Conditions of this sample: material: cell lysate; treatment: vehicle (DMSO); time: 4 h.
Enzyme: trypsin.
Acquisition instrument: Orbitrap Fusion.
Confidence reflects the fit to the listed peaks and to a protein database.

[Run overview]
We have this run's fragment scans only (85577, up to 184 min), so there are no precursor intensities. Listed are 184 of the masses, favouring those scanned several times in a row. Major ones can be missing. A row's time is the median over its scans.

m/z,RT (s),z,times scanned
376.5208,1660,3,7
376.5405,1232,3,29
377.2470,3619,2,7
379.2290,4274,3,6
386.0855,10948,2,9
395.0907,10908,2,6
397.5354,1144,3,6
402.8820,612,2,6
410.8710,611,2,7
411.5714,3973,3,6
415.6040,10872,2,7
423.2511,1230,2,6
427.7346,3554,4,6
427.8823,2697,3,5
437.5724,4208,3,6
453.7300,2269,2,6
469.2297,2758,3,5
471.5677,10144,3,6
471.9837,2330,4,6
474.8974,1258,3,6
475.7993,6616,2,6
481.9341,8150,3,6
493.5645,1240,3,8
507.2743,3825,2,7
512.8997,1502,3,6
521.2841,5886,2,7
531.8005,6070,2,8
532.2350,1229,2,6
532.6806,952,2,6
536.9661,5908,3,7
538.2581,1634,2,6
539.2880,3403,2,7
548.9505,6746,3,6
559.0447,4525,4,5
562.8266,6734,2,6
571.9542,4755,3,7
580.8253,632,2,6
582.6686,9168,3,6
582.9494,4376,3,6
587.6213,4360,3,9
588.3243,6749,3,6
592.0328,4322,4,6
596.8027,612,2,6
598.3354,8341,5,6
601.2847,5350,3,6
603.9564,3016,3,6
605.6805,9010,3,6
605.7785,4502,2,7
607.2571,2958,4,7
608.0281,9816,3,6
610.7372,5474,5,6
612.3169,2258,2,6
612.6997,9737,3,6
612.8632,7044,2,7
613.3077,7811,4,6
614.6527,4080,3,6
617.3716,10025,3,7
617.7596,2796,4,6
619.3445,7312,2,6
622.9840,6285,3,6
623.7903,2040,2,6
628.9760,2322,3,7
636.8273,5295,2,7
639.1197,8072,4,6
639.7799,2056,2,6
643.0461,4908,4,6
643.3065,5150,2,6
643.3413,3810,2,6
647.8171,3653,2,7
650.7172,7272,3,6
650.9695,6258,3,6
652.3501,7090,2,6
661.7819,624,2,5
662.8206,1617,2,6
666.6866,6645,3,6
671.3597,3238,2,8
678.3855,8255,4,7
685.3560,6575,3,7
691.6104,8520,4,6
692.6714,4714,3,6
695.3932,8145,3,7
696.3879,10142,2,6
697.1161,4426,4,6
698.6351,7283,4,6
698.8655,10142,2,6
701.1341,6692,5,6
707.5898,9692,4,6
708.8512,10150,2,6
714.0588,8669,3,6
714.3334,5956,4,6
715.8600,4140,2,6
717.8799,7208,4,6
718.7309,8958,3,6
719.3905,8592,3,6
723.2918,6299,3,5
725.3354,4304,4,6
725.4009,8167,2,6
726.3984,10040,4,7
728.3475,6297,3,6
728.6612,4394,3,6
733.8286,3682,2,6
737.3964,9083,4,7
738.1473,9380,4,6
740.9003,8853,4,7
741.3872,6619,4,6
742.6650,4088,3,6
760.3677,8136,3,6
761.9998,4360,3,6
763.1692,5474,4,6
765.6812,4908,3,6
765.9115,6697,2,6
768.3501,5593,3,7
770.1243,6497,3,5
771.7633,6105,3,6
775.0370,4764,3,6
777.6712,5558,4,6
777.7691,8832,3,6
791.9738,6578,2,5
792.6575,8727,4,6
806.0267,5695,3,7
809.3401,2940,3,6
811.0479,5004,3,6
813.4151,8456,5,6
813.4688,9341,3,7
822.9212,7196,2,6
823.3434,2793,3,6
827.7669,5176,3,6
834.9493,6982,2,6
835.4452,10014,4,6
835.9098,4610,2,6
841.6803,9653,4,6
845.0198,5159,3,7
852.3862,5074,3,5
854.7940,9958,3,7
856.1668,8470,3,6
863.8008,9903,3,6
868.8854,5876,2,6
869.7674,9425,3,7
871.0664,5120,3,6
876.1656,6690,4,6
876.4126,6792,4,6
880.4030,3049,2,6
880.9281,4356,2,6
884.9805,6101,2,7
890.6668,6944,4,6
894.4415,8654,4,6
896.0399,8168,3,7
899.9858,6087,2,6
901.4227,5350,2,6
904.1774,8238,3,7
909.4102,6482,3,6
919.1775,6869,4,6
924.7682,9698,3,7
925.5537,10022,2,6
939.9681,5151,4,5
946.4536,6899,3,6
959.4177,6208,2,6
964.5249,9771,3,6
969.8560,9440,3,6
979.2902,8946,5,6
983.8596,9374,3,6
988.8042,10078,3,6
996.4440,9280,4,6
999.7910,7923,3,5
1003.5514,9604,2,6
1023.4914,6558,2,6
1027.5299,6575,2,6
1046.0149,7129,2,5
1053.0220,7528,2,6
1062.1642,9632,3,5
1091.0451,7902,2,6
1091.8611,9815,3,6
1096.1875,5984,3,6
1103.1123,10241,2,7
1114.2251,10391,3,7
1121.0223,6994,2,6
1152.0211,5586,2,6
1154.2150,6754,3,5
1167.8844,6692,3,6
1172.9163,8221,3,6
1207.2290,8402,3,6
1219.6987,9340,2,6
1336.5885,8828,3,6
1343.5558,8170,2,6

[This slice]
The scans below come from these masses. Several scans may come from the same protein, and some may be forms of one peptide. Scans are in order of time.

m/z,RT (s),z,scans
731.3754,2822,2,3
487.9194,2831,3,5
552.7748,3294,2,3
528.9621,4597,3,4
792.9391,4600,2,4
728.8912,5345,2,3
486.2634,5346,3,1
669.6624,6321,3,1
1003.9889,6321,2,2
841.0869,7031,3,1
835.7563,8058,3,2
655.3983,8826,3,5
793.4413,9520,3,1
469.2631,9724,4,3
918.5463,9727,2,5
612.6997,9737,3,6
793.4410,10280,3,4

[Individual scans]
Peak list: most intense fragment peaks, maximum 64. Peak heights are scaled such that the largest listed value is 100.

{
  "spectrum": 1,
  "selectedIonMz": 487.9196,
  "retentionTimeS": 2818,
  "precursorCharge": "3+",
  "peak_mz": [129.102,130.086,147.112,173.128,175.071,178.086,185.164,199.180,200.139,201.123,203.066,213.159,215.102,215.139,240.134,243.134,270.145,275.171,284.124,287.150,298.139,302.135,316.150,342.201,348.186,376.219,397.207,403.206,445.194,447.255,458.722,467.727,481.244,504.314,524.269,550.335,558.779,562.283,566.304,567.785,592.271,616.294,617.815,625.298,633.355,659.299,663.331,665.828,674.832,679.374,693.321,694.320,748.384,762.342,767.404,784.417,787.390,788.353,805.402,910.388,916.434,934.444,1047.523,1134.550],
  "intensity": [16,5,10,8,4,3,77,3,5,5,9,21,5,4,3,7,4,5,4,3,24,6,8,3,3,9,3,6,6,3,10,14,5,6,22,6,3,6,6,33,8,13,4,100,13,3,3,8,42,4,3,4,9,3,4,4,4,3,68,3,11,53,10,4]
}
Labelled peaks: [(147.11, "y1"), (275.17, "y3"), (376.22, "y4"), (504.31, "y5"), (633.36, "y6"), (748.38, "y7"), (805.40, "y8"), (403.21, "y8++"), (934.44, "y9"), (467.73, "y9++"), (1047.52, "y10"), (524.27, "y10++"), (567.79, "y11++"), (625.30, "y12++"), (674.83, "y13++"), (213.16, "b2"), (129.10, "y1-H2O"), (130.09, "y1-NH3"), (200.14, "y2-H2O"), (201.12, "y2-NH3"), (787.39, "y8-H2O"), (916.43, "y9-H2O"), (458.72, "y9-H2O++"), (558.78, "y11-H2O++"), (616.29, "y12-H2O++"), (665.83, "y13-H2O++"), (397.21, "b4-H2O"), (185.16, "a2"), (175.07, "int(DS-CO)"), (203.07, "int(DS)"), (215.10, "int(VD)"), (215.14, "int(LE-CO)"), (243.13, "int(LE)"), (284.12, "int(VDS-H2O)"), (298.14, "int(DSL-H2O)"), (302.14, "int(VDS)"), (316.15, "int(DSL)"), (445.19, "int(DSLE)")]
Peptide call: IVDSLEGDEKTGAK - 99%
Protein: a variant or close relative of Chaperonin GroEL (groL, A0A3E2VRF1, Enterocloster citroniae)

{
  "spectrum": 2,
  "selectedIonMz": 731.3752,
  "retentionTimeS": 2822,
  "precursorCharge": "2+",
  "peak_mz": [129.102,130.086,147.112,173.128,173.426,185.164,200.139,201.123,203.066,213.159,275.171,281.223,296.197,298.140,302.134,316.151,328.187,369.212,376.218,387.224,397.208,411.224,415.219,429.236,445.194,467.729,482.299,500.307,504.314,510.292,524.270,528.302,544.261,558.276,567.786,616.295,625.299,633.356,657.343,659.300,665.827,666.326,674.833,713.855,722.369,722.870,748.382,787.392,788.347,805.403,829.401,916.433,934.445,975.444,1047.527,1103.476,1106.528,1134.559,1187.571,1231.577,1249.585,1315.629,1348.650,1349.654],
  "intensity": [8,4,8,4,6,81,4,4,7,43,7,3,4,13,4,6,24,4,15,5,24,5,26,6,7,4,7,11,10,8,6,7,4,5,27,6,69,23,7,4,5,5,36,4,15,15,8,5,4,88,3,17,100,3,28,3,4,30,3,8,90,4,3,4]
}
Same neutral mass as scan 1, in a different charge state and at about the same time. Recurring here: that scan's y8, y9, y9++, y10, y10++, y11++, y12++ and y13++.
Labelled peaks: [(147.11, "y1"), (275.17, "y3"), (376.22, "y4"), (504.31, "y5"), (633.36, "y6"), (748.38, "y7"), (805.40, "y8"), (934.45, "y9"), (467.73, "y9++"), (1047.53, "y10"), (524.27, "y10++"), (1134.56, "y11"), (567.79, "y11++"), (1249.59, "y12"), (625.30, "y12++"), (1348.65, "y13"), (674.83, "y13++"), (213.16, "b2"), (328.19, "b3"), (415.22, "b4"), (528.30, "b5"), (657.34, "b6"), (829.40, "b8"), (1187.57, "b11"), (1315.63, "b13"), (129.10, "y1-H2O"), (130.09, "y1-NH3"), (200.14, "y2-H2O"), (201.12, "y2-NH3"), (787.39, "y8-H2O"), (916.43, "y9-H2O"), (1231.58, "y12-H2O"), (616.30, "y12-H2O++"), (665.83, "y13-H2O++"), (666.33, "y13-NH3++"), (397.21, "b4-H2O"), (510.29, "b5-H2O"), (185.16, "a2"), (387.22, "a4"), (500.31, "a5"), (722.37, "p-H2O++"), (722.87, "p-NH3++"), (203.07, "int(DS)"), (298.14, "int(DSL-H2O)"), (302.13, "int(VDS)"), (316.15, "int(DSL)"), (445.19, "int(DSLE)"), (1349.65, "y13 M+1")]
Peptide call: IVDSLEGDEKTGAK - 99%
Protein: a variant or close relative of Chaperonin GroEL (groL, A0A3E2VRF1, Enterocloster citroniae)

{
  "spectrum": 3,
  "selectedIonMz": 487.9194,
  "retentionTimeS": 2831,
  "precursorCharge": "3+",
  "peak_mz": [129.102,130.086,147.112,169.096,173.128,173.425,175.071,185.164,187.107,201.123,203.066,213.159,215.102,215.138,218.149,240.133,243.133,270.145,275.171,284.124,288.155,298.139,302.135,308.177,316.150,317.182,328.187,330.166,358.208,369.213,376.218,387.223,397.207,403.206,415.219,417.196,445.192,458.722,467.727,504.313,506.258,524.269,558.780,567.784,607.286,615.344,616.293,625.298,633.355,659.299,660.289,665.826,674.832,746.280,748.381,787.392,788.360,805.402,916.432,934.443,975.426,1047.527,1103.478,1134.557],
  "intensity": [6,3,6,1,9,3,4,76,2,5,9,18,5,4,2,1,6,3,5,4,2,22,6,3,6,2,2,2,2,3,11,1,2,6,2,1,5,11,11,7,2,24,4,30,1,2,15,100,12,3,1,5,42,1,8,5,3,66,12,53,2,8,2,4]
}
The same neutral mass as scan 2, at another charge and at about the same time. Shared peaks include that scan's y9, y9++, y10, y10++, y11, y11++, y12++ and y13++.
Labelled peaks: [(147.11, "y1"), (218.15, "y2"), (275.17, "y3"), (376.22, "y4"), (504.31, "y5"), (633.36, "y6"), (317.18, "y6++"), (748.38, "y7"), (805.40, "y8"), (403.21, "y8++"), (934.44, "y9"), (467.73, "y9++"), (1047.53, "y10"), (524.27, "y10++"), (1134.56, "y11"), (567.78, "y11++"), (625.30, "y12++"), (674.83, "y13++"), (213.16, "b2"), (328.19, "b3"), (415.22, "b4"), (129.10, "y1-H2O"), (130.09, "y1-NH3"), (201.12, "y2-NH3"), (358.21, "y4-H2O"), (615.34, "y6-H2O"), (308.18, "y6-H2O++"), (787.39, "y8-H2O"), (916.43, "y9-H2O"), (458.72, "y9-H2O++"), (558.78, "y11-H2O++"), (616.29, "y12-H2O++"), (665.83, "y13-H2O++"), (397.21, "b4-H2O"), (185.16, "a2"), (387.22, "a4"), (175.07, "int(DS-CO)"), (187.11, "int(VD-CO)"), (203.07, "int(DS)"), (215.10, "int(VD)"), (215.14, "int(LE-CO)"), (243.13, "int(LE)"), (284.12, "int(VDS-H2O)"), (298.14, "int(DSL-H2O)"), (302.14, "int(VDS)"), (316.15, "int(DSL)"), (330.17, "int(SLE)"), (445.19, "int(DSLE)")]
Peptide call: IVDSLEGDEKTGAK - 99%
Protein: a variant or close relative of Chaperonin GroEL (groL, A0A3E2VRF1, Enterocloster citroniae)

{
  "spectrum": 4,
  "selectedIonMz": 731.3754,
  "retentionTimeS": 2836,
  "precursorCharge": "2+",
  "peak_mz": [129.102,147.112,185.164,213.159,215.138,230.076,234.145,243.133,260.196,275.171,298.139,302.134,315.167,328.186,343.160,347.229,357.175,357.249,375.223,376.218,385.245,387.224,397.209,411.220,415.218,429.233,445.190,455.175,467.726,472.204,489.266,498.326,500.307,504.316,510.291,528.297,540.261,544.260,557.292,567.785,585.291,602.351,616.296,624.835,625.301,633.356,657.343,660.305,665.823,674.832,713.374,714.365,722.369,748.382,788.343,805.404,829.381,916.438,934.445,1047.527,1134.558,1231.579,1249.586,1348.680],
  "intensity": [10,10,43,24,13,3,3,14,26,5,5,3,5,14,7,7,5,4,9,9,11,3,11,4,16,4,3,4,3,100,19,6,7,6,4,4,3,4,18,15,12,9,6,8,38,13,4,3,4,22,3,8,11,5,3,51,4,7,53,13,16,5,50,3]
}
The same neutral mass as scan 3, at another charge and at about the same time. Recurring here: scan 3's y8, y9, y9++, y10, y11, y11++, y12++ and y13++.
Labelled peaks: [(147.11, "y1"), (275.17, "y3"), (376.22, "y4"), (504.32, "y5"), (633.36, "y6"), (748.38, "y7"), (805.40, "y8"), (934.45, "y9"), (467.73, "y9++"), (1047.53, "y10"), (1134.56, "y11"), (567.79, "y11++"), (1249.59, "y12"), (625.30, "y12++"), (674.83, "y13++"), (213.16, "b2"), (328.19, "b3"), (415.22, "b4"), (528.30, "b5"), (657.34, "b6"), (714.37, "b7"), (129.10, "y1-H2O"), (916.44, "y9-H2O"), (1231.58, "y12-H2O"), (616.30, "y12-H2O++"), (665.82, "y13-H2O++"), (397.21, "b4-H2O"), (510.29, "b5-H2O"), (585.29, "b11-H2O++"), (185.16, "a2"), (387.22, "a4"), (500.31, "a5"), (722.37, "p-H2O++"), (215.14, "int(LE-CO)"), (243.13, "int(LE)"), (302.13, "int(VDS)"), (445.19, "int(DSLE)")]
Peptide call: IVDSLEGDEKTGAK - 99%
Protein: a variant or close relative of Chaperonin GroEL (groL, A0A3E2VRF1, Enterocloster citroniae)

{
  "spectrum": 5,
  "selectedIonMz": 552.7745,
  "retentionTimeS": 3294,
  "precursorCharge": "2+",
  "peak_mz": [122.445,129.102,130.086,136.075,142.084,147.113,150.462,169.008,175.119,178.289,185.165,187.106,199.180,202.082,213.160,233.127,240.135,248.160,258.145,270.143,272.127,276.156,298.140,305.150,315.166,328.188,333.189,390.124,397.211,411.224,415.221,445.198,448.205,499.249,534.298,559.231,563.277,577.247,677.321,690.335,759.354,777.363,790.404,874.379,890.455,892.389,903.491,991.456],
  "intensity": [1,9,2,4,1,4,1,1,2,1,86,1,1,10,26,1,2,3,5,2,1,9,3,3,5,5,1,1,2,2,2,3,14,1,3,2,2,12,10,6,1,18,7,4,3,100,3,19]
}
Compared with scan 2, the neutral mass is about 357.20 Da lighter. Shared peaks include scan 2's b2, b3, b4 and y1. Shifted by that mass: scan 2's y6 to 276.16 (y2 here), y8 to 448.21 (y4 here), y9 to 577.25 (y5 here), y10 to 690.34 (y6 here), y11 to 777.36 (y7 here).
Labelled peaks: [(147.11, "y1"), (276.16, "y2"), (448.21, "y4"), (577.25, "y5"), (690.34, "y6"), (777.36, "y7"), (892.39, "y8"), (991.46, "y9"), (213.16, "b2"), (328.19, "b3"), (415.22, "b4"), (129.10, "y1-H2O"), (130.09, "y1-NH3"), (258.15, "y2-H2O"), (559.23, "y5-H2O"), (759.35, "y7-H2O"), (874.38, "y8-H2O"), (397.21, "b4-H2O"), (185.17, "a2")]
Peptide call: IVDSLEGDEK - 99%
Protein: a variant or close relative of Chaperonin GroEL (groL, A0A3E2VRF1, Enterocloster citroniae)

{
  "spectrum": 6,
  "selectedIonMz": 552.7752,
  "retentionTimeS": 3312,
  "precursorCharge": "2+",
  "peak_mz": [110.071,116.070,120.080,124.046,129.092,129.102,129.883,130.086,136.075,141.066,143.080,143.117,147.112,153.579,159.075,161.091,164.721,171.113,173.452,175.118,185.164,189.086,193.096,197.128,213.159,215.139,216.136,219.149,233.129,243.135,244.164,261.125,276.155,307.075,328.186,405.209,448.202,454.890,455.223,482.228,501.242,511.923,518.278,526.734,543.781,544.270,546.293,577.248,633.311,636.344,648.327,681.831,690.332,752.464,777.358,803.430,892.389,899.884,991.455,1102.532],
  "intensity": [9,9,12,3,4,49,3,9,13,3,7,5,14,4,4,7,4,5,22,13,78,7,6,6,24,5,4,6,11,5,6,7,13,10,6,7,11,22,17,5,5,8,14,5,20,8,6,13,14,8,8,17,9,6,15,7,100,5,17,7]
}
Same precursor as scan 5 and at about the same time. Recurring here: that scan's y1, y2, y4, y5, y6, y7, y8 and y9.
Labelled peaks: [(147.11, "y1"), (276.16, "y2"), (448.20, "y4"), (577.25, "y5"), (690.33, "y6"), (777.36, "y7"), (892.39, "y8"), (991.46, "y9"), (213.16, "b2"), (328.19, "b3"), (129.10, "y1-H2O"), (130.09, "y1-NH3"), (185.16, "a2"), (215.14, "int(LE-CO)"), (243.14, "int(LE)")]
Peptide call: IVDSLEGDEK - 99%
Protein: a variant or close relative of Chaperonin GroEL (groL, A0A3E2VRF1, Enterocloster citroniae)

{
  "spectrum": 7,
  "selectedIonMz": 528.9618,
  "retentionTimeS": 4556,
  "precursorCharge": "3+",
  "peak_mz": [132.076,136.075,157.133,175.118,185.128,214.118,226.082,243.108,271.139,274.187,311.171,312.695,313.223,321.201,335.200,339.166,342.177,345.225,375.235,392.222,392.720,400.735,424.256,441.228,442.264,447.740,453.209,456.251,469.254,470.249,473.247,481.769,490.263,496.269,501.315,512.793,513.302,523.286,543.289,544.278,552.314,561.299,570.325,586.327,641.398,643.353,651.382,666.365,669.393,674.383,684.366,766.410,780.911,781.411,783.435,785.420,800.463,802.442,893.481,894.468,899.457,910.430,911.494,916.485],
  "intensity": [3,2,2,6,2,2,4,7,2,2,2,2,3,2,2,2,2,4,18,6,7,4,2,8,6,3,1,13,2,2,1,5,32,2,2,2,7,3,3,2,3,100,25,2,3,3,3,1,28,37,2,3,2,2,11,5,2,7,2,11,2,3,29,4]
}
Labelled peaks: [(175.12, "y1"), (274.19, "y2"), (375.24, "y3"), (490.26, "y4"), (561.30, "y5"), (674.38, "y6"), (802.44, "y7"), (916.49, "y8"), (313.22, "b3"), (442.26, "b4"), (513.30, "b5"), (570.33, "b6"), (669.39, "b7"), (335.20, "b7++"), (783.44, "b8"), (392.22, "b8++"), (911.49, "b9"), (456.25, "b9++"), (512.79, "b10++"), (543.29, "y5-H2O"), (544.28, "y5-NH3"), (785.42, "y7-NH3"), (392.72, "y7-H2O++"), (899.46, "y8-NH3"), (684.37, "y13-H2O++"), (424.26, "b4-H2O"), (552.31, "b6-H2O"), (651.38, "b7-H2O"), (766.41, "b8-NH3"), (893.48, "b9-H2O"), (894.47, "b9-NH3"), (447.74, "b9-NH3++"), (641.40, "a7"), (523.29, "p-NH3+++"), (157.13, "int(AL-CO)"), (185.13, "int(AL)"), (214.12, "int(VN)"), (243.11, "int(NQ)"), (271.14, "int(GVN)"), (342.18, "int(VNQ)")]
Peptide call: KALEAGVNQLADTVR - 99%
Protein: a variant or close relative of Chaperonin GroEL (groL, A0A3E2VRF1, Enterocloster citroniae)

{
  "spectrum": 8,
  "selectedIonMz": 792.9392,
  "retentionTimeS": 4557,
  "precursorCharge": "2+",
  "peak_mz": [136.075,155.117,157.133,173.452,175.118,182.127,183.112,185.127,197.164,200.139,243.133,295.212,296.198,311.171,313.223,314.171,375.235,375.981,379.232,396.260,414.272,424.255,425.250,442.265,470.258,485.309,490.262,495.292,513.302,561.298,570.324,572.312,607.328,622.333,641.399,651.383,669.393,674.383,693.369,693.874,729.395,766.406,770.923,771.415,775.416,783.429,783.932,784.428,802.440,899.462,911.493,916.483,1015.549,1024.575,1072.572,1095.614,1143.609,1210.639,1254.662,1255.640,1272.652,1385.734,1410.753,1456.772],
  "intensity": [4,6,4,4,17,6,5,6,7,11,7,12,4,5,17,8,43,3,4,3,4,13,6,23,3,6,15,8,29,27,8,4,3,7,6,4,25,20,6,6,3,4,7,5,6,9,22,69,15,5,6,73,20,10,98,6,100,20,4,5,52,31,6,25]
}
The same neutral mass as scan 7, in a different charge state and at about the same time. Shared peaks include that scan's b9, y1, y3, y4, y5, y6, y7 and y8.
Labelled peaks: [(175.12, "y1"), (375.24, "y3"), (490.26, "y4"), (561.30, "y5"), (674.38, "y6"), (802.44, "y7"), (916.48, "y8"), (1015.55, "y9"), (1072.57, "y10"), (1143.61, "y11"), (572.31, "y11++"), (1272.65, "y12"), (1385.73, "y13"), (693.37, "y13++"), (1456.77, "y14"), (200.14, "b2"), (313.22, "b3"), (442.27, "b4"), (513.30, "b5"), (570.32, "b6"), (669.39, "b7"), (783.43, "b8"), (911.49, "b9"), (1024.58, "b10"), (1095.61, "b11"), (1210.64, "b12"), (1410.75, "b14"), (899.46, "y8-NH3"), (182.13, "b2-H2O"), (183.11, "b2-NH3"), (295.21, "b3-H2O"), (296.20, "b3-NH3"), (424.26, "b4-H2O"), (495.29, "b5-H2O"), (651.38, "b7-H2O"), (766.41, "b8-NH3"), (414.27, "a4"), (485.31, "a5"), (641.40, "a7"), (783.93, "p-H2O++"), (784.43, "p-NH3++"), (157.13, "int(AL-CO)"), (185.13, "int(AL)"), (243.13, "int(LE)"), (314.17, "int(ALE)"), (693.87, "y13++ M+1")]
Peptide call: KALEAGVNQLADTVR - 99%
Protein: a variant or close relative of Chaperonin GroEL (groL, A0A3E2VRF1, Enterocloster citroniae)

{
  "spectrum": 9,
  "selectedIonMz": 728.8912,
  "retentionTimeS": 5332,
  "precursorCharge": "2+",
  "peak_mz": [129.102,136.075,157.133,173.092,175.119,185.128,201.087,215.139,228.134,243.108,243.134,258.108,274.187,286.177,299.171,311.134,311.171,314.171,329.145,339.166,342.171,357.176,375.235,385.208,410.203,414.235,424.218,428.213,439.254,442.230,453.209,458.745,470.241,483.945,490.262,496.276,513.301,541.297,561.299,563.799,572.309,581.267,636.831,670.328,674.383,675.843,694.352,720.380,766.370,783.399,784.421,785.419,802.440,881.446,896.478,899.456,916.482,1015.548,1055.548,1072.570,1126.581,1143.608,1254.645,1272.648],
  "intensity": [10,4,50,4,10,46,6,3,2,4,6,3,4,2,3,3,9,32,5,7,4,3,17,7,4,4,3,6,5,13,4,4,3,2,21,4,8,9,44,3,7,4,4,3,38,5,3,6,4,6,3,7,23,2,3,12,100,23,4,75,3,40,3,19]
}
Relative to scan 7, this peptide measures about 128.10 Da lighter. Recurring here: that scan's y1, y2, y3, y4, y5, y6, y7 and y8. Moved by the same mass: that scan's b3 to 185.13 (b2 here), b4 to 314.17 (b3 here), b5 to 385.21 (b4 here), b6 to 442.23 (b5 here), b7 to 541.30 (b6 here).
Labelled peaks: [(175.12, "y1"), (274.19, "y2"), (375.24, "y3"), (490.26, "y4"), (561.30, "y5"), (674.38, "y6"), (802.44, "y7"), (916.48, "y8"), (458.75, "y8++"), (1015.55, "y9"), (1072.57, "y10"), (1143.61, "y11"), (572.31, "y11++"), (1272.65, "y12"), (636.83, "y12++"), (185.13, "b2"), (314.17, "b3"), (385.21, "b4"), (442.23, "b5"), (541.30, "b6"), (783.40, "b8"), (896.48, "b9"), (785.42, "y7-NH3"), (899.46, "y8-NH3"), (1055.55, "y10-NH3"), (1126.58, "y11-NH3"), (563.80, "y11-NH3++"), (1254.65, "y12-H2O"), (424.22, "b5-H2O"), (766.37, "b8-NH3"), (157.13, "a2"), (286.18, "a3"), (414.24, "a5"), (513.30, "a6"), (720.38, "p-NH3++"), (173.09, "int(EA-CO)"), (201.09, "int(EA)"), (215.14, "int(LE-CO)"), (228.13, "int(AGV)"), (243.11, "int(NQ)"), (243.13, "int(LE)"), (258.11, "int(EAG)"), (357.18, "int(EAGV)"), (428.21, "int(QLAD)")]
Peptide call: ALEAGVNQLADTVR - 99%
Protein: a variant or close relative of Chaperonin GroEL (groL, A0A3E2VRF1, Enterocloster citroniae)

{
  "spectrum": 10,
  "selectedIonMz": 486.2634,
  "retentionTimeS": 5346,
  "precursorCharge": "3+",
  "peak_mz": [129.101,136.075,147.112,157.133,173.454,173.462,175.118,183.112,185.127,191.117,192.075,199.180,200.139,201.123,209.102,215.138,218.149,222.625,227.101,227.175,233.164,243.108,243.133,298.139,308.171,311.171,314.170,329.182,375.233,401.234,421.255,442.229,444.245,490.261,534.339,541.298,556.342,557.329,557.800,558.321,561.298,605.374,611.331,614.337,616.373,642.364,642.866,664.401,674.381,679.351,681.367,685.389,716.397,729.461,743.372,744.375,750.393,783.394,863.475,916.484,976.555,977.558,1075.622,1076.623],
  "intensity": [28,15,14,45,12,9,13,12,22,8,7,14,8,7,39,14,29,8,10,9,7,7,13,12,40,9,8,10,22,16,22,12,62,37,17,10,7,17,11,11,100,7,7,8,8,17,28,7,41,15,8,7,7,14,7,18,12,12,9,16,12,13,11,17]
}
Same neutral mass as scan 9, at another charge and at about the same time. Shared peaks include that scan's b6, b8, y1, y3, y4, y5, y6 and y8.
Labelled peaks: [(175.12, "y1"), (375.23, "y3"), (490.26, "y4"), (561.30, "y5"), (674.38, "y6"), (916.48, "y8"), (185.13, "b2"), (314.17, "b3"), (442.23, "b5"), (541.30, "b6"), (783.39, "b8"), (329.18, "y6-NH3++"), (157.13, "a2")]
Peptide call: ALEAGVNQLADTVR - 99%
Protein: a variant or close relative of Chaperonin GroEL (groL, A0A3E2VRF1, Enterocloster citroniae)

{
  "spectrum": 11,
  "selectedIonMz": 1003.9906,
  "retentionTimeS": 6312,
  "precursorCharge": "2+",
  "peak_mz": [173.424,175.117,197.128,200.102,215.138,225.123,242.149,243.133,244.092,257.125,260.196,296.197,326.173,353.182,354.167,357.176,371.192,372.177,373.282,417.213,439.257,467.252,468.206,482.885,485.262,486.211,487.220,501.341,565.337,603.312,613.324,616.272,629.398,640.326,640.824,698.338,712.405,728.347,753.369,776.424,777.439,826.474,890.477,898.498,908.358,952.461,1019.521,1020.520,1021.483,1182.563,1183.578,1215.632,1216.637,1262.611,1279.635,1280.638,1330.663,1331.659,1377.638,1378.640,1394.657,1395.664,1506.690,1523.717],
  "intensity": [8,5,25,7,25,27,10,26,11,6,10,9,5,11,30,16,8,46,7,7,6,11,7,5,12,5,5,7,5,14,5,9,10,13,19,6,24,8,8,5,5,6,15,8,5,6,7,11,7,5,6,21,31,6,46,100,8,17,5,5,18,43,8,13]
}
Labelled peaks: [(260.20, "y2"), (373.28, "y3"), (501.34, "y4"), (629.40, "y6"), (776.42, "y7"), (890.48, "y8"), (1019.52, "y9"), (1279.64, "y11"), (640.33, "y11++"), (1394.66, "y12"), (243.13, "b2"), (372.18, "b3"), (485.26, "b4"), (613.32, "b5"), (728.35, "b6"), (826.47, "y8-CH4SO"), (1215.63, "y11-CH4SO"), (1262.61, "y11-NH3"), (1330.66, "y12-CH4SO"), (1377.64, "y12-NH3"), (225.12, "b2-H2O"), (354.17, "b3-H2O"), (467.25, "b4-H2O"), (215.14, "a2"), (257.13, "int(GAQ)"), (353.18, "int(ELQ-H2O)"), (357.18, "int(LQD)"), (371.19, "int(ELQ)"), (640.82, "y11++ M+1"), (1216.64, "y11-CH4SO M+1"), (1378.64, "y12-NH3 M+1")]
Peptide call: EIELQDPYENM[+15.9949]GAQLIK - 99%
Protein: a variant or close relative of Chaperonin GroEL (groL, A0A3E2VRF1, Enterocloster citroniae)

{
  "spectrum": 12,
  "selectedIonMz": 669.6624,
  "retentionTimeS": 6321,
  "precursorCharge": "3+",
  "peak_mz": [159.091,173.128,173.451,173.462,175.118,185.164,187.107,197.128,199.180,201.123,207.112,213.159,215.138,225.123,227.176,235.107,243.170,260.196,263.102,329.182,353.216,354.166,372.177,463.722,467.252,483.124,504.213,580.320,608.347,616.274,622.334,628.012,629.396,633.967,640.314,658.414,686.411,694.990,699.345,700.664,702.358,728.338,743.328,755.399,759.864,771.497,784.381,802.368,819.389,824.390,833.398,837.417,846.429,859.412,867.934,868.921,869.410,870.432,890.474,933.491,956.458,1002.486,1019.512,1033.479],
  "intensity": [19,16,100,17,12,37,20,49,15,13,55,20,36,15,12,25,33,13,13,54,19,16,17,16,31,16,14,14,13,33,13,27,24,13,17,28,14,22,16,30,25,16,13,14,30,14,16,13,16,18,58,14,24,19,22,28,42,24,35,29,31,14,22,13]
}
The same neutral mass as scan 11, in a different charge state and at about the same time. Recurring here: that scan's b3, b6, y2, y6, y8, y9 and y11++.
Labelled peaks: [(260.20, "y2"), (629.40, "y6"), (890.47, "y8"), (1019.51, "y9"), (640.31, "y11++"), (372.18, "b3"), (728.34, "b6"), (243.17, "y2-NH3"), (1002.49, "y9-NH3"), (225.12, "b2-H2O"), (354.17, "b3-H2O"), (467.25, "b4-H2O"), (215.14, "a2")]
Peptide call: EIELQDPYENM[+15.9949]GAQLIK - 90%
Protein: a variant or close relative of Chaperonin GroEL (groL, A0A3E2VRF1, Enterocloster citroniae)

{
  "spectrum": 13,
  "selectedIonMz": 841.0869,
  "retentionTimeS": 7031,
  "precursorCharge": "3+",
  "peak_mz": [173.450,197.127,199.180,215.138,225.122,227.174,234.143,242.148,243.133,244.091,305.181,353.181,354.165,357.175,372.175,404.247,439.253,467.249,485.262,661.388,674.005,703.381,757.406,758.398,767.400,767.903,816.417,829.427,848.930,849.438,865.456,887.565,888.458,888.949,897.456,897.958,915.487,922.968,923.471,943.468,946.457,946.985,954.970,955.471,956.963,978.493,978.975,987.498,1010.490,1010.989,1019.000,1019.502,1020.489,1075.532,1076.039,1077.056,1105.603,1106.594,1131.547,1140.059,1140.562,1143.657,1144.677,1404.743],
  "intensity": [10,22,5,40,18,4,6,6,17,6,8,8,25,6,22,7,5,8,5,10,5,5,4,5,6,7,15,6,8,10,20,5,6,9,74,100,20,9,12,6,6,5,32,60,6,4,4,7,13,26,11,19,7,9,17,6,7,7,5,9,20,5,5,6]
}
Relative to scan 11, the neutral mass is about 514.27 Da heavier. The peaks in common include scan 11's b2, b3 and b4. Moved by the same mass, divided by the ion's charge: scan 11's y3 to 887.57 (y8 here), y6 to 1143.66 (y11 here), y8 to 1404.74 (y13 here), y11++ to 897.46 (y16++ here).
Labelled peaks: [(234.14, "y2"), (305.18, "y3"), (404.25, "y4"), (661.39, "y6"), (887.57, "y8"), (1143.66, "y11"), (1404.74, "y13"), (767.40, "y14++"), (848.93, "y15++"), (897.46, "y16++"), (954.97, "y17++"), (1019.00, "y18++"), (1075.53, "y19++"), (1140.06, "y20++"), (243.13, "b2"), (372.18, "b3"), (485.26, "b4"), (758.40, "y14-H2O++"), (865.46, "y16-CH4SO++"), (888.46, "y16-H2O++"), (888.95, "y16-NH3++"), (922.97, "y17-CH4SO++"), (946.46, "y17-NH3++"), (1010.49, "y18-NH3++"), (1131.55, "y20-NH3++"), (225.12, "b2-H2O"), (354.17, "b3-H2O"), (467.25, "b4-H2O"), (215.14, "a2"), (199.18, "int(LI-CO)"), (227.17, "int(LI)"), (242.15, "int(LQ)"), (244.09, "int(QD)"), (357.18, "int(LQD)"), (767.90, "y14++ M+1"), (849.44, "y15++ M+1"), (897.96, "y16++ M+1"), (923.47, "y17-CH4SO++ M+1"), (955.47, "y17++ M+1"), (1010.99, "y18-NH3++ M+1"), (1019.50, "y18++ M+1"), (1076.04, "y19++ M+1"), (1140.56, "y20++ M+1")]
Peptide call: EIELQDPYENM[+15.9949]GAQLIKEVASK - 99%
Protein: a variant or close relative of Chaperonin GroEL (groL, A0A3E2VRF1, Enterocloster citroniae)

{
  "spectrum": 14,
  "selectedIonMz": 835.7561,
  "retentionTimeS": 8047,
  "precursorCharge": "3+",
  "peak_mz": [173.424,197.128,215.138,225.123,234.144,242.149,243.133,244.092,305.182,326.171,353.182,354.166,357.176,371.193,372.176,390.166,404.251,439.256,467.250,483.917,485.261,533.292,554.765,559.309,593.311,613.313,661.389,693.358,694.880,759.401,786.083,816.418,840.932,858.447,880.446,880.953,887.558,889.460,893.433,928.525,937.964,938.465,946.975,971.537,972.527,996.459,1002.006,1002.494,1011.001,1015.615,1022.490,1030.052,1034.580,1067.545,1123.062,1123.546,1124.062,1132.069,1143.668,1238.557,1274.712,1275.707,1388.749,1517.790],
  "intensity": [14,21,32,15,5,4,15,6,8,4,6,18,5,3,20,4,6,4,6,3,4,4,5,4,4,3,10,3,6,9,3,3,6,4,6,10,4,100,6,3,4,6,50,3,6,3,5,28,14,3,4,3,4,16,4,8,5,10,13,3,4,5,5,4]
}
Against scan 13, the neutral mass is about 15.99 Da lighter. Shared peaks include that scan's b3, b4, y2, y3, y4, y6, y8 and y11. Moved by the same mass, divided by the ion's charge: that scan's y13 to 1388.75, y14++ to 759.40, y15++ to 840.93, y16++ to 889.46, y17++ to 946.98.
Labelled peaks: [(234.14, "y2"), (305.18, "y3"), (404.25, "y4"), (533.29, "y5"), (661.39, "y6"), (887.56, "y8"), (1015.62, "y9"), (1143.67, "y11"), (1274.71, "y12"), (1388.75, "y13"), (694.88, "y13++"), (1517.79, "y14"), (759.40, "y14++"), (840.93, "y15++"), (889.46, "y16++"), (946.98, "y17++"), (1011.00, "y18++"), (1067.55, "y19++"), (1132.07, "y20++"), (243.13, "b2"), (372.18, "b3"), (485.26, "b4"), (613.31, "b5"), (880.45, "y16-H2O++"), (880.95, "y16-NH3++"), (937.96, "y17-H2O++"), (938.47, "y17-NH3++"), (1002.01, "y18-H2O++"), (1002.49, "y18-NH3++"), (1123.06, "y20-H2O++"), (1123.55, "y20-NH3++"), (225.12, "b2-H2O"), (354.17, "b3-H2O"), (467.25, "b4-H2O"), (215.14, "a2"), (242.15, "int(LQ)"), (244.09, "int(QD)"), (353.18, "int(ELQ-H2O)"), (357.18, "int(LQD)"), (371.19, "int(ELQ)"), (390.17, "int(PYE)"), (1275.71, "y12 M+1")]
Peptide call: EIELQDPYENMGAQLIKEVASK - 99%
Protein: a variant or close relative of Chaperonin GroEL (groL, A0A3E2VRF1, Enterocloster citroniae)

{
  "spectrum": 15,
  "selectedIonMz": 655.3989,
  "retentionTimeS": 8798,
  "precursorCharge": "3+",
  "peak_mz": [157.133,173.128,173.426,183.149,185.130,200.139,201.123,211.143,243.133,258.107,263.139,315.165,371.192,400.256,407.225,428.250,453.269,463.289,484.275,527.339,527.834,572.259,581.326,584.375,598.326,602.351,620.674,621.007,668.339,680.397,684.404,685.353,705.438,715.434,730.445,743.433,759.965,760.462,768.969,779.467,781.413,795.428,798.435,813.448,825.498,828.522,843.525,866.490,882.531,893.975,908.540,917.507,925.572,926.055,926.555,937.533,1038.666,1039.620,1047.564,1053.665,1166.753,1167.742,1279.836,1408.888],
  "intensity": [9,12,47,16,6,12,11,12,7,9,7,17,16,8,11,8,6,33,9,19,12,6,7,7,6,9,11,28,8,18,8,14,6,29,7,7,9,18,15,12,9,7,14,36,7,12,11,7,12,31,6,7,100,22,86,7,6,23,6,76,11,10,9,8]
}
Labelled peaks: [(173.13, "y3++"), (602.35, "y5"), (715.43, "y6"), (828.52, "y7"), (925.57, "y8"), (463.29, "y8++"), (1038.67, "y9"), (684.40, "b6"), (813.45, "b7"), (407.23, "b7++"), (1039.62, "b9"), (908.54, "y8-NH3"), (795.43, "b7-H2O"), (315.17, "int(ISN)"), (371.19, "int(IQE)"), (428.25, "int(ISNI)"), (453.27, "int(ELLP)"), (484.28, "int(IQEL)"), (581.33, "int(PLLEQ)"), (680.40, "int(PLLEQV)")]
Peptide call: KISNIQELLPLLEQVVK - 99%
Protein: a variant or close relative of Chaperonin GroEL (groL, A0A3E2VRF1, Enterocloster citroniae)

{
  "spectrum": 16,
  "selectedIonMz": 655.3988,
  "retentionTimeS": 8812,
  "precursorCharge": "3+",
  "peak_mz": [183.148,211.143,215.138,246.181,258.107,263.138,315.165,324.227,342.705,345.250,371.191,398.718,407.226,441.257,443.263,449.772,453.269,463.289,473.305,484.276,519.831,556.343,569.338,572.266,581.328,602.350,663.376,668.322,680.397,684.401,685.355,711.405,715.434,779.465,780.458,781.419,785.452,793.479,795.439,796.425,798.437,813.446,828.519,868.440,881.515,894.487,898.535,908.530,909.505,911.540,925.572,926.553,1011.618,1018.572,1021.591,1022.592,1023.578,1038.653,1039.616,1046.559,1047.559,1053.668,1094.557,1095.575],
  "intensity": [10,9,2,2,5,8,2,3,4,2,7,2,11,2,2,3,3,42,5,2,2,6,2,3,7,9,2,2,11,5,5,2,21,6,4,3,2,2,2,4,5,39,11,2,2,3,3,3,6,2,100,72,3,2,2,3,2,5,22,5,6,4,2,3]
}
The same precursor as scan 15 and at about the same time. Recurring here: that scan's b7++, b9, y5, y6, y7, y8, y8++ and y9.
Labelled peaks: [(246.18, "y2"), (345.25, "y3"), (473.31, "y4"), (602.35, "y5"), (715.43, "y6"), (828.52, "y7"), (925.57, "y8"), (463.29, "y8++"), (1038.65, "y9"), (519.83, "y9++"), (443.26, "b4"), (556.34, "b5"), (684.40, "b6"), (342.71, "b6++"), (813.45, "b7"), (407.23, "b7++"), (1039.62, "b9"), (795.44, "b7-H2O"), (796.43, "b7-NH3"), (398.72, "b7-NH3++"), (909.51, "b8-NH3"), (1022.59, "b9-NH3"), (785.45, "a7"), (1011.62, "a9"), (183.15, "int(LP-CO)"), (211.14, "int(LP)"), (258.11, "int(QE)"), (315.17, "int(ISN)"), (324.23, "int(LLP)"), (371.19, "int(IQE)"), (453.27, "int(ELLP)"), (484.28, "int(IQEL)"), (581.33, "int(PLLEQ)"), (680.40, "int(PLLEQV)")]
Peptide call: KISNIQELLPLLEQVVK - 99%
Protein: a variant or close relative of Chaperonin GroEL (groL, A0A3E2VRF1, Enterocloster citroniae)

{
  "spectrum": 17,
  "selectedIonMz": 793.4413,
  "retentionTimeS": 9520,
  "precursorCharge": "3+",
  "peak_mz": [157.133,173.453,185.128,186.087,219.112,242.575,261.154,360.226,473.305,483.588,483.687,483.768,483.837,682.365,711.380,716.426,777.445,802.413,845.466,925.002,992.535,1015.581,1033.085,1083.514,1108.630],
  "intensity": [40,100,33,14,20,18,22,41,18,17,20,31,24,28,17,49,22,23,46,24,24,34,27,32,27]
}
Labelled peaks: [(261.15, "y2"), (360.23, "y3"), (473.31, "y4"), (716.43, "y7"), (845.47, "y8"), (1015.58, "y10"), (1033.09, "y20++"), (185.13, "b2"), (682.37, "b13++"), (157.13, "a2"), (186.09, "int(AN)")]
Peptide call: ALESPLFHIVANAGLEGSVIVNK - 90%
Protein: a variant or close relative of Chaperonin GroEL (groL, A0A3E2VRF1, Enterocloster citroniae)

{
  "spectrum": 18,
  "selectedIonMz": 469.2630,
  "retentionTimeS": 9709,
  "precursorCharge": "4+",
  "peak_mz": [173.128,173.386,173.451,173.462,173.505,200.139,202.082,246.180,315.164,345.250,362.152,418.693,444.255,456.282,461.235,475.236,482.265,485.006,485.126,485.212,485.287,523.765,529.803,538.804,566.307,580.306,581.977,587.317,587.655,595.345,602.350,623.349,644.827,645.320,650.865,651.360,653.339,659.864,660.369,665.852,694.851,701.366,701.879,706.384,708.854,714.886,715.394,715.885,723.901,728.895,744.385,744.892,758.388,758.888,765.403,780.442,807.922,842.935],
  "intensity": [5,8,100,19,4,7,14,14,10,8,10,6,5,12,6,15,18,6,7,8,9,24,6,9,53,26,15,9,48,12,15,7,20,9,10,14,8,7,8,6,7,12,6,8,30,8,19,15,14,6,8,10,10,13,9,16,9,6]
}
Labelled peaks: no ion series assigned
Peptide call: unknown

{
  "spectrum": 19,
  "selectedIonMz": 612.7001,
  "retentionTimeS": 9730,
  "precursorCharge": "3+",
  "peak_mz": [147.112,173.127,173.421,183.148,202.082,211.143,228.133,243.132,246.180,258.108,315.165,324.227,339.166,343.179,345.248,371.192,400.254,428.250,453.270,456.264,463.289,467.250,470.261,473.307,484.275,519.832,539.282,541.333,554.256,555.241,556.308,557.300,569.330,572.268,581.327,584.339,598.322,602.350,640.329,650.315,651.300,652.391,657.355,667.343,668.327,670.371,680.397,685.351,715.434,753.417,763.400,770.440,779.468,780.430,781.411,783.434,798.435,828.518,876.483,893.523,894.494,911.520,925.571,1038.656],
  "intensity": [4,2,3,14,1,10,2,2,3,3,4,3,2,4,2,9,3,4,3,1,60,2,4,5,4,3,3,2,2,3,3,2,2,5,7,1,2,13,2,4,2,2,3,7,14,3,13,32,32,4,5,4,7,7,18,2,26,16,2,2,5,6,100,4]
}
Compared with scan 16, this peptide measures about 128.10 Da lighter. The peaks in common include scan 16's y4, y5, y6, y7, y8, y8++, y9 and y9++. Moved by the same mass: scan 16's b4 to 315.17 (b3 here), b5 to 428.25 (b4 here), b6 to 556.31 (b5 here), b7 to 685.35 (b6 here), b9 to 911.52 (b8 here).
Labelled peaks: [(147.11, "y1"), (246.18, "y2"), (345.25, "y3"), (173.13, "y3++"), (473.31, "y4"), (602.35, "y5"), (715.43, "y6"), (828.52, "y7"), (925.57, "y8"), (463.29, "y8++"), (1038.66, "y9"), (519.83, "y9++"), (315.17, "b3"), (428.25, "b4"), (556.31, "b5"), (685.35, "b6"), (798.44, "b7"), (911.52, "b8"), (584.34, "y5-H2O"), (539.28, "b5-NH3"), (667.34, "b6-H2O"), (668.33, "b6-NH3"), (780.43, "b7-H2O"), (781.41, "b7-NH3"), (894.49, "b8-NH3"), (400.25, "a4"), (657.36, "a6"), (770.44, "a7"), (183.15, "int(LP-CO)"), (202.08, "int(SN)"), (211.14, "int(LP)"), (228.13, "int(NI)"), (243.13, "int(EL)"), (258.11, "int(QE)"), (324.23, "int(LLP)"), (371.19, "int(IQE)"), (453.27, "int(ELLP)"), (470.26, "int(LEQV)"), (484.28, "int(IQEL)"), (581.33, "int(PLLEQ)"), (680.40, "int(PLLEQV)")]
Peptide call: ISNIQELLPLLEQVVK - 99%
Protein: a variant or close relative of Chaperonin GroEL (groL, A0A3E2VRF1, Enterocloster citroniae)

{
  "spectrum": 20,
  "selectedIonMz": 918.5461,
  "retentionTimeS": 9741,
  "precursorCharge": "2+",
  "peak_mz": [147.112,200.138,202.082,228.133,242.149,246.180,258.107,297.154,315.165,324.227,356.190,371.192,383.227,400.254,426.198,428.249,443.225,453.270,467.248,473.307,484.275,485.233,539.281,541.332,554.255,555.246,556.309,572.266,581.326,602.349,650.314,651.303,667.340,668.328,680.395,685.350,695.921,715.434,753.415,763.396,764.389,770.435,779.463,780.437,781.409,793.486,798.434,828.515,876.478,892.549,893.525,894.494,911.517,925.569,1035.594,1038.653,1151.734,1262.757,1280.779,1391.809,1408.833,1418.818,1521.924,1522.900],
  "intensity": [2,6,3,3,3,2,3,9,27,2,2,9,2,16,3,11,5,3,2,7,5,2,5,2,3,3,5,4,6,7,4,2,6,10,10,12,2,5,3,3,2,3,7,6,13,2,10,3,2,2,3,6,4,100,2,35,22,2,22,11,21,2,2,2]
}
The same neutral mass as scan 19, at another charge and at about the same time. The peaks in common include scan 19's y1, y2, y4, y5, y6, y7, y8 and y9.
Labelled peaks: [(147.11, "y1"), (246.18, "y2"), (473.31, "y4"), (602.35, "y5"), (715.43, "y6"), (828.52, "y7"), (925.57, "y8"), (1038.65, "y9"), (1151.73, "y10"), (1280.78, "y11"), (1408.83, "y12"), (1521.92, "y13"), (315.17, "b3"), (428.25, "b4"), (556.31, "b5"), (685.35, "b6"), (798.43, "b7"), (911.52, "b8"), (1262.76, "y11-H2O"), (1391.81, "y12-NH3"), (695.92, "y12-H2O++"), (297.15, "b3-H2O"), (539.28, "b5-NH3"), (667.34, "b6-H2O"), (668.33, "b6-NH3"), (781.41, "b7-NH3"), (894.49, "b8-NH3"), (400.25, "a4"), (770.44, "a7"), (200.14, "int(NI-CO)"), (202.08, "int(SN)"), (228.13, "int(NI)"), (242.15, "int(IQ)"), (258.11, "int(QE)"), (324.23, "int(LLP)"), (356.19, "int(NIQ)"), (371.19, "int(IQE)"), (443.23, "int(SNIQ)"), (453.27, "int(ELLP)"), (484.28, "int(IQEL)"), (485.23, "int(NIQE)"), (581.33, "int(PLLEQ)"), (680.40, "int(PLLEQV)")]
Peptide call: ISNIQELLPLLEQVVK - 99%
Protein: a variant or close relative of Chaperonin GroEL (groL, A0A3E2VRF1, Enterocloster citroniae)

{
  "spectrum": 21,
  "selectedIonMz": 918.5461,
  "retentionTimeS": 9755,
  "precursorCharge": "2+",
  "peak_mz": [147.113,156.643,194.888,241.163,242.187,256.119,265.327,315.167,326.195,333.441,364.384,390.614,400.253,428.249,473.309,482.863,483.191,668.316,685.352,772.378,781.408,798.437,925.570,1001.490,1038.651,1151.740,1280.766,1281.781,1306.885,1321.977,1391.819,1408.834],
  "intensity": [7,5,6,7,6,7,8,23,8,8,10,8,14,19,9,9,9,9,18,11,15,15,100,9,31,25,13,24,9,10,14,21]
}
The same precursor as scan 20 and at about the same time. Shared peaks include that scan's b6, b7, y1, y4, y8, y9, y10 and y12.
Labelled peaks: [(147.11, "y1"), (473.31, "y4"), (925.57, "y8"), (1038.65, "y9"), (1151.74, "y10"), (1408.83, "y12"), (315.17, "b3"), (428.25, "b4"), (685.35, "b6"), (798.44, "b7"), (1391.82, "y12-NH3"), (781.41, "b7-NH3"), (400.25, "a4")]
Peptide call: ISNIQELLPLLEQVVK - 99%
Protein: a variant or close relative of Chaperonin GroEL (groL, A0A3E2VRF1, Enterocloster citroniae)

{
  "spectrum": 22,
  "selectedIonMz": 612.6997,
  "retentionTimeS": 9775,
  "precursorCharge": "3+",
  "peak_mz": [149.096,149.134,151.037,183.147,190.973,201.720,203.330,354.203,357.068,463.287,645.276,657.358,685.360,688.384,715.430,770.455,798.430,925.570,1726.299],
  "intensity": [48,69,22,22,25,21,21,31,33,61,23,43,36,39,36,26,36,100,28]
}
Same neutral mass as scan 20, in a different charge state. Recurring here: that scan's b6, b7, y6 and y8.
Labelled peaks: [(715.43, "y6"), (925.57, "y8"), (463.29, "y8++"), (685.36, "b6"), (798.43, "b7"), (657.36, "a6")]
Peptide call: ISNIQELLPLLEQVVK - 90%
Protein: a variant or close relative of Chaperonin GroEL (groL, A0A3E2VRF1, Enterocloster citroniae)

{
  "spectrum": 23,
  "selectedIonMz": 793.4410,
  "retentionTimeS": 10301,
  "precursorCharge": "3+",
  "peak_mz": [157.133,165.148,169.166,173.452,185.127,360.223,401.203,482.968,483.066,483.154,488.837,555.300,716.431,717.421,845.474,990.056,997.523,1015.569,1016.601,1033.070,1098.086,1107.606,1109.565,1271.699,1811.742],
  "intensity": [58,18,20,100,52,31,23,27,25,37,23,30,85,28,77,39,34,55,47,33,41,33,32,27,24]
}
Same precursor as scan 17, but 13 min later. Recurring here: scan 17's b2, y3, y7, y8, y10 and y20++.
Labelled peaks: [(360.22, "y3"), (716.43, "y7"), (845.47, "y8"), (1015.57, "y10"), (1271.70, "y13"), (1033.07, "y20++"), (185.13, "b2"), (401.20, "b4"), (1107.61, "b10"), (157.13, "a2")]
Peptide call: ALESPLFHIVANAGLEGSVIVNK - 90%
Protein: a variant or close relative of Chaperonin GroEL (groL, A0A3E2VRF1, Enterocloster citroniae)

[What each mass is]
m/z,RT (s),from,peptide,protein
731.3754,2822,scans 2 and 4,IVDSLEGDEKTGAK,a variant or close relative of groL
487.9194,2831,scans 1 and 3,IVDSLEGDEKTGAK,a variant or close relative of groL
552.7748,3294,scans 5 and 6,IVDSLEGDEK,a variant or close relative of groL
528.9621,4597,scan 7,KALEAGVNQLADTVR,a variant or close relative of groL
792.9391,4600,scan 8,KALEAGVNQLADTVR,a variant or close relative of groL
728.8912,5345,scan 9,ALEAGVNQLADTVR,a variant or close relative of groL
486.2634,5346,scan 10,ALEAGVNQLADTVR,a variant or close relative of groL
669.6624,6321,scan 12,EIELQDPYENM[+15.9949]GAQLIK,a variant or close relative of groL
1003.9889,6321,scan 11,EIELQDPYENM[+15.9949]GAQLIK,a variant or close relative of groL
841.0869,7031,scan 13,EIELQDPYENM[+15.9949]GAQLIKEVASK,a variant or close relative of groL
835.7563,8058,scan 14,EIELQDPYENMGAQLIKEVASK,a variant or close relative of groL
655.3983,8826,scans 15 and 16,KISNIQELLPLLEQVVK,a variant or close relative of groL
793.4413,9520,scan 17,ALESPLFHIVANAGLEGSVIVNK,a variant or close relative of groL
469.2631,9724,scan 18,unknown,-
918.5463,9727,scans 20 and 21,ISNIQELLPLLEQVVK,a variant or close relative of groL
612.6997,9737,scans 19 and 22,ISNIQELLPLLEQVVK,a variant or close relative of groL
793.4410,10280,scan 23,ALESPLFHIVANAGLEGSVIVNK,a variant or close relative of groL

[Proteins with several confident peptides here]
- Scans 1, 2, 3, 4, 5, 6, 7, 8, 9, 10, 11, 12, 13, 14, 15, 16, 17, 19, 20, 21, 22 and 23: 9 peptides of Chaperonin GroEL (groL, A0A3E2VRF1, Enterocloster citroniae) or of its close relatives.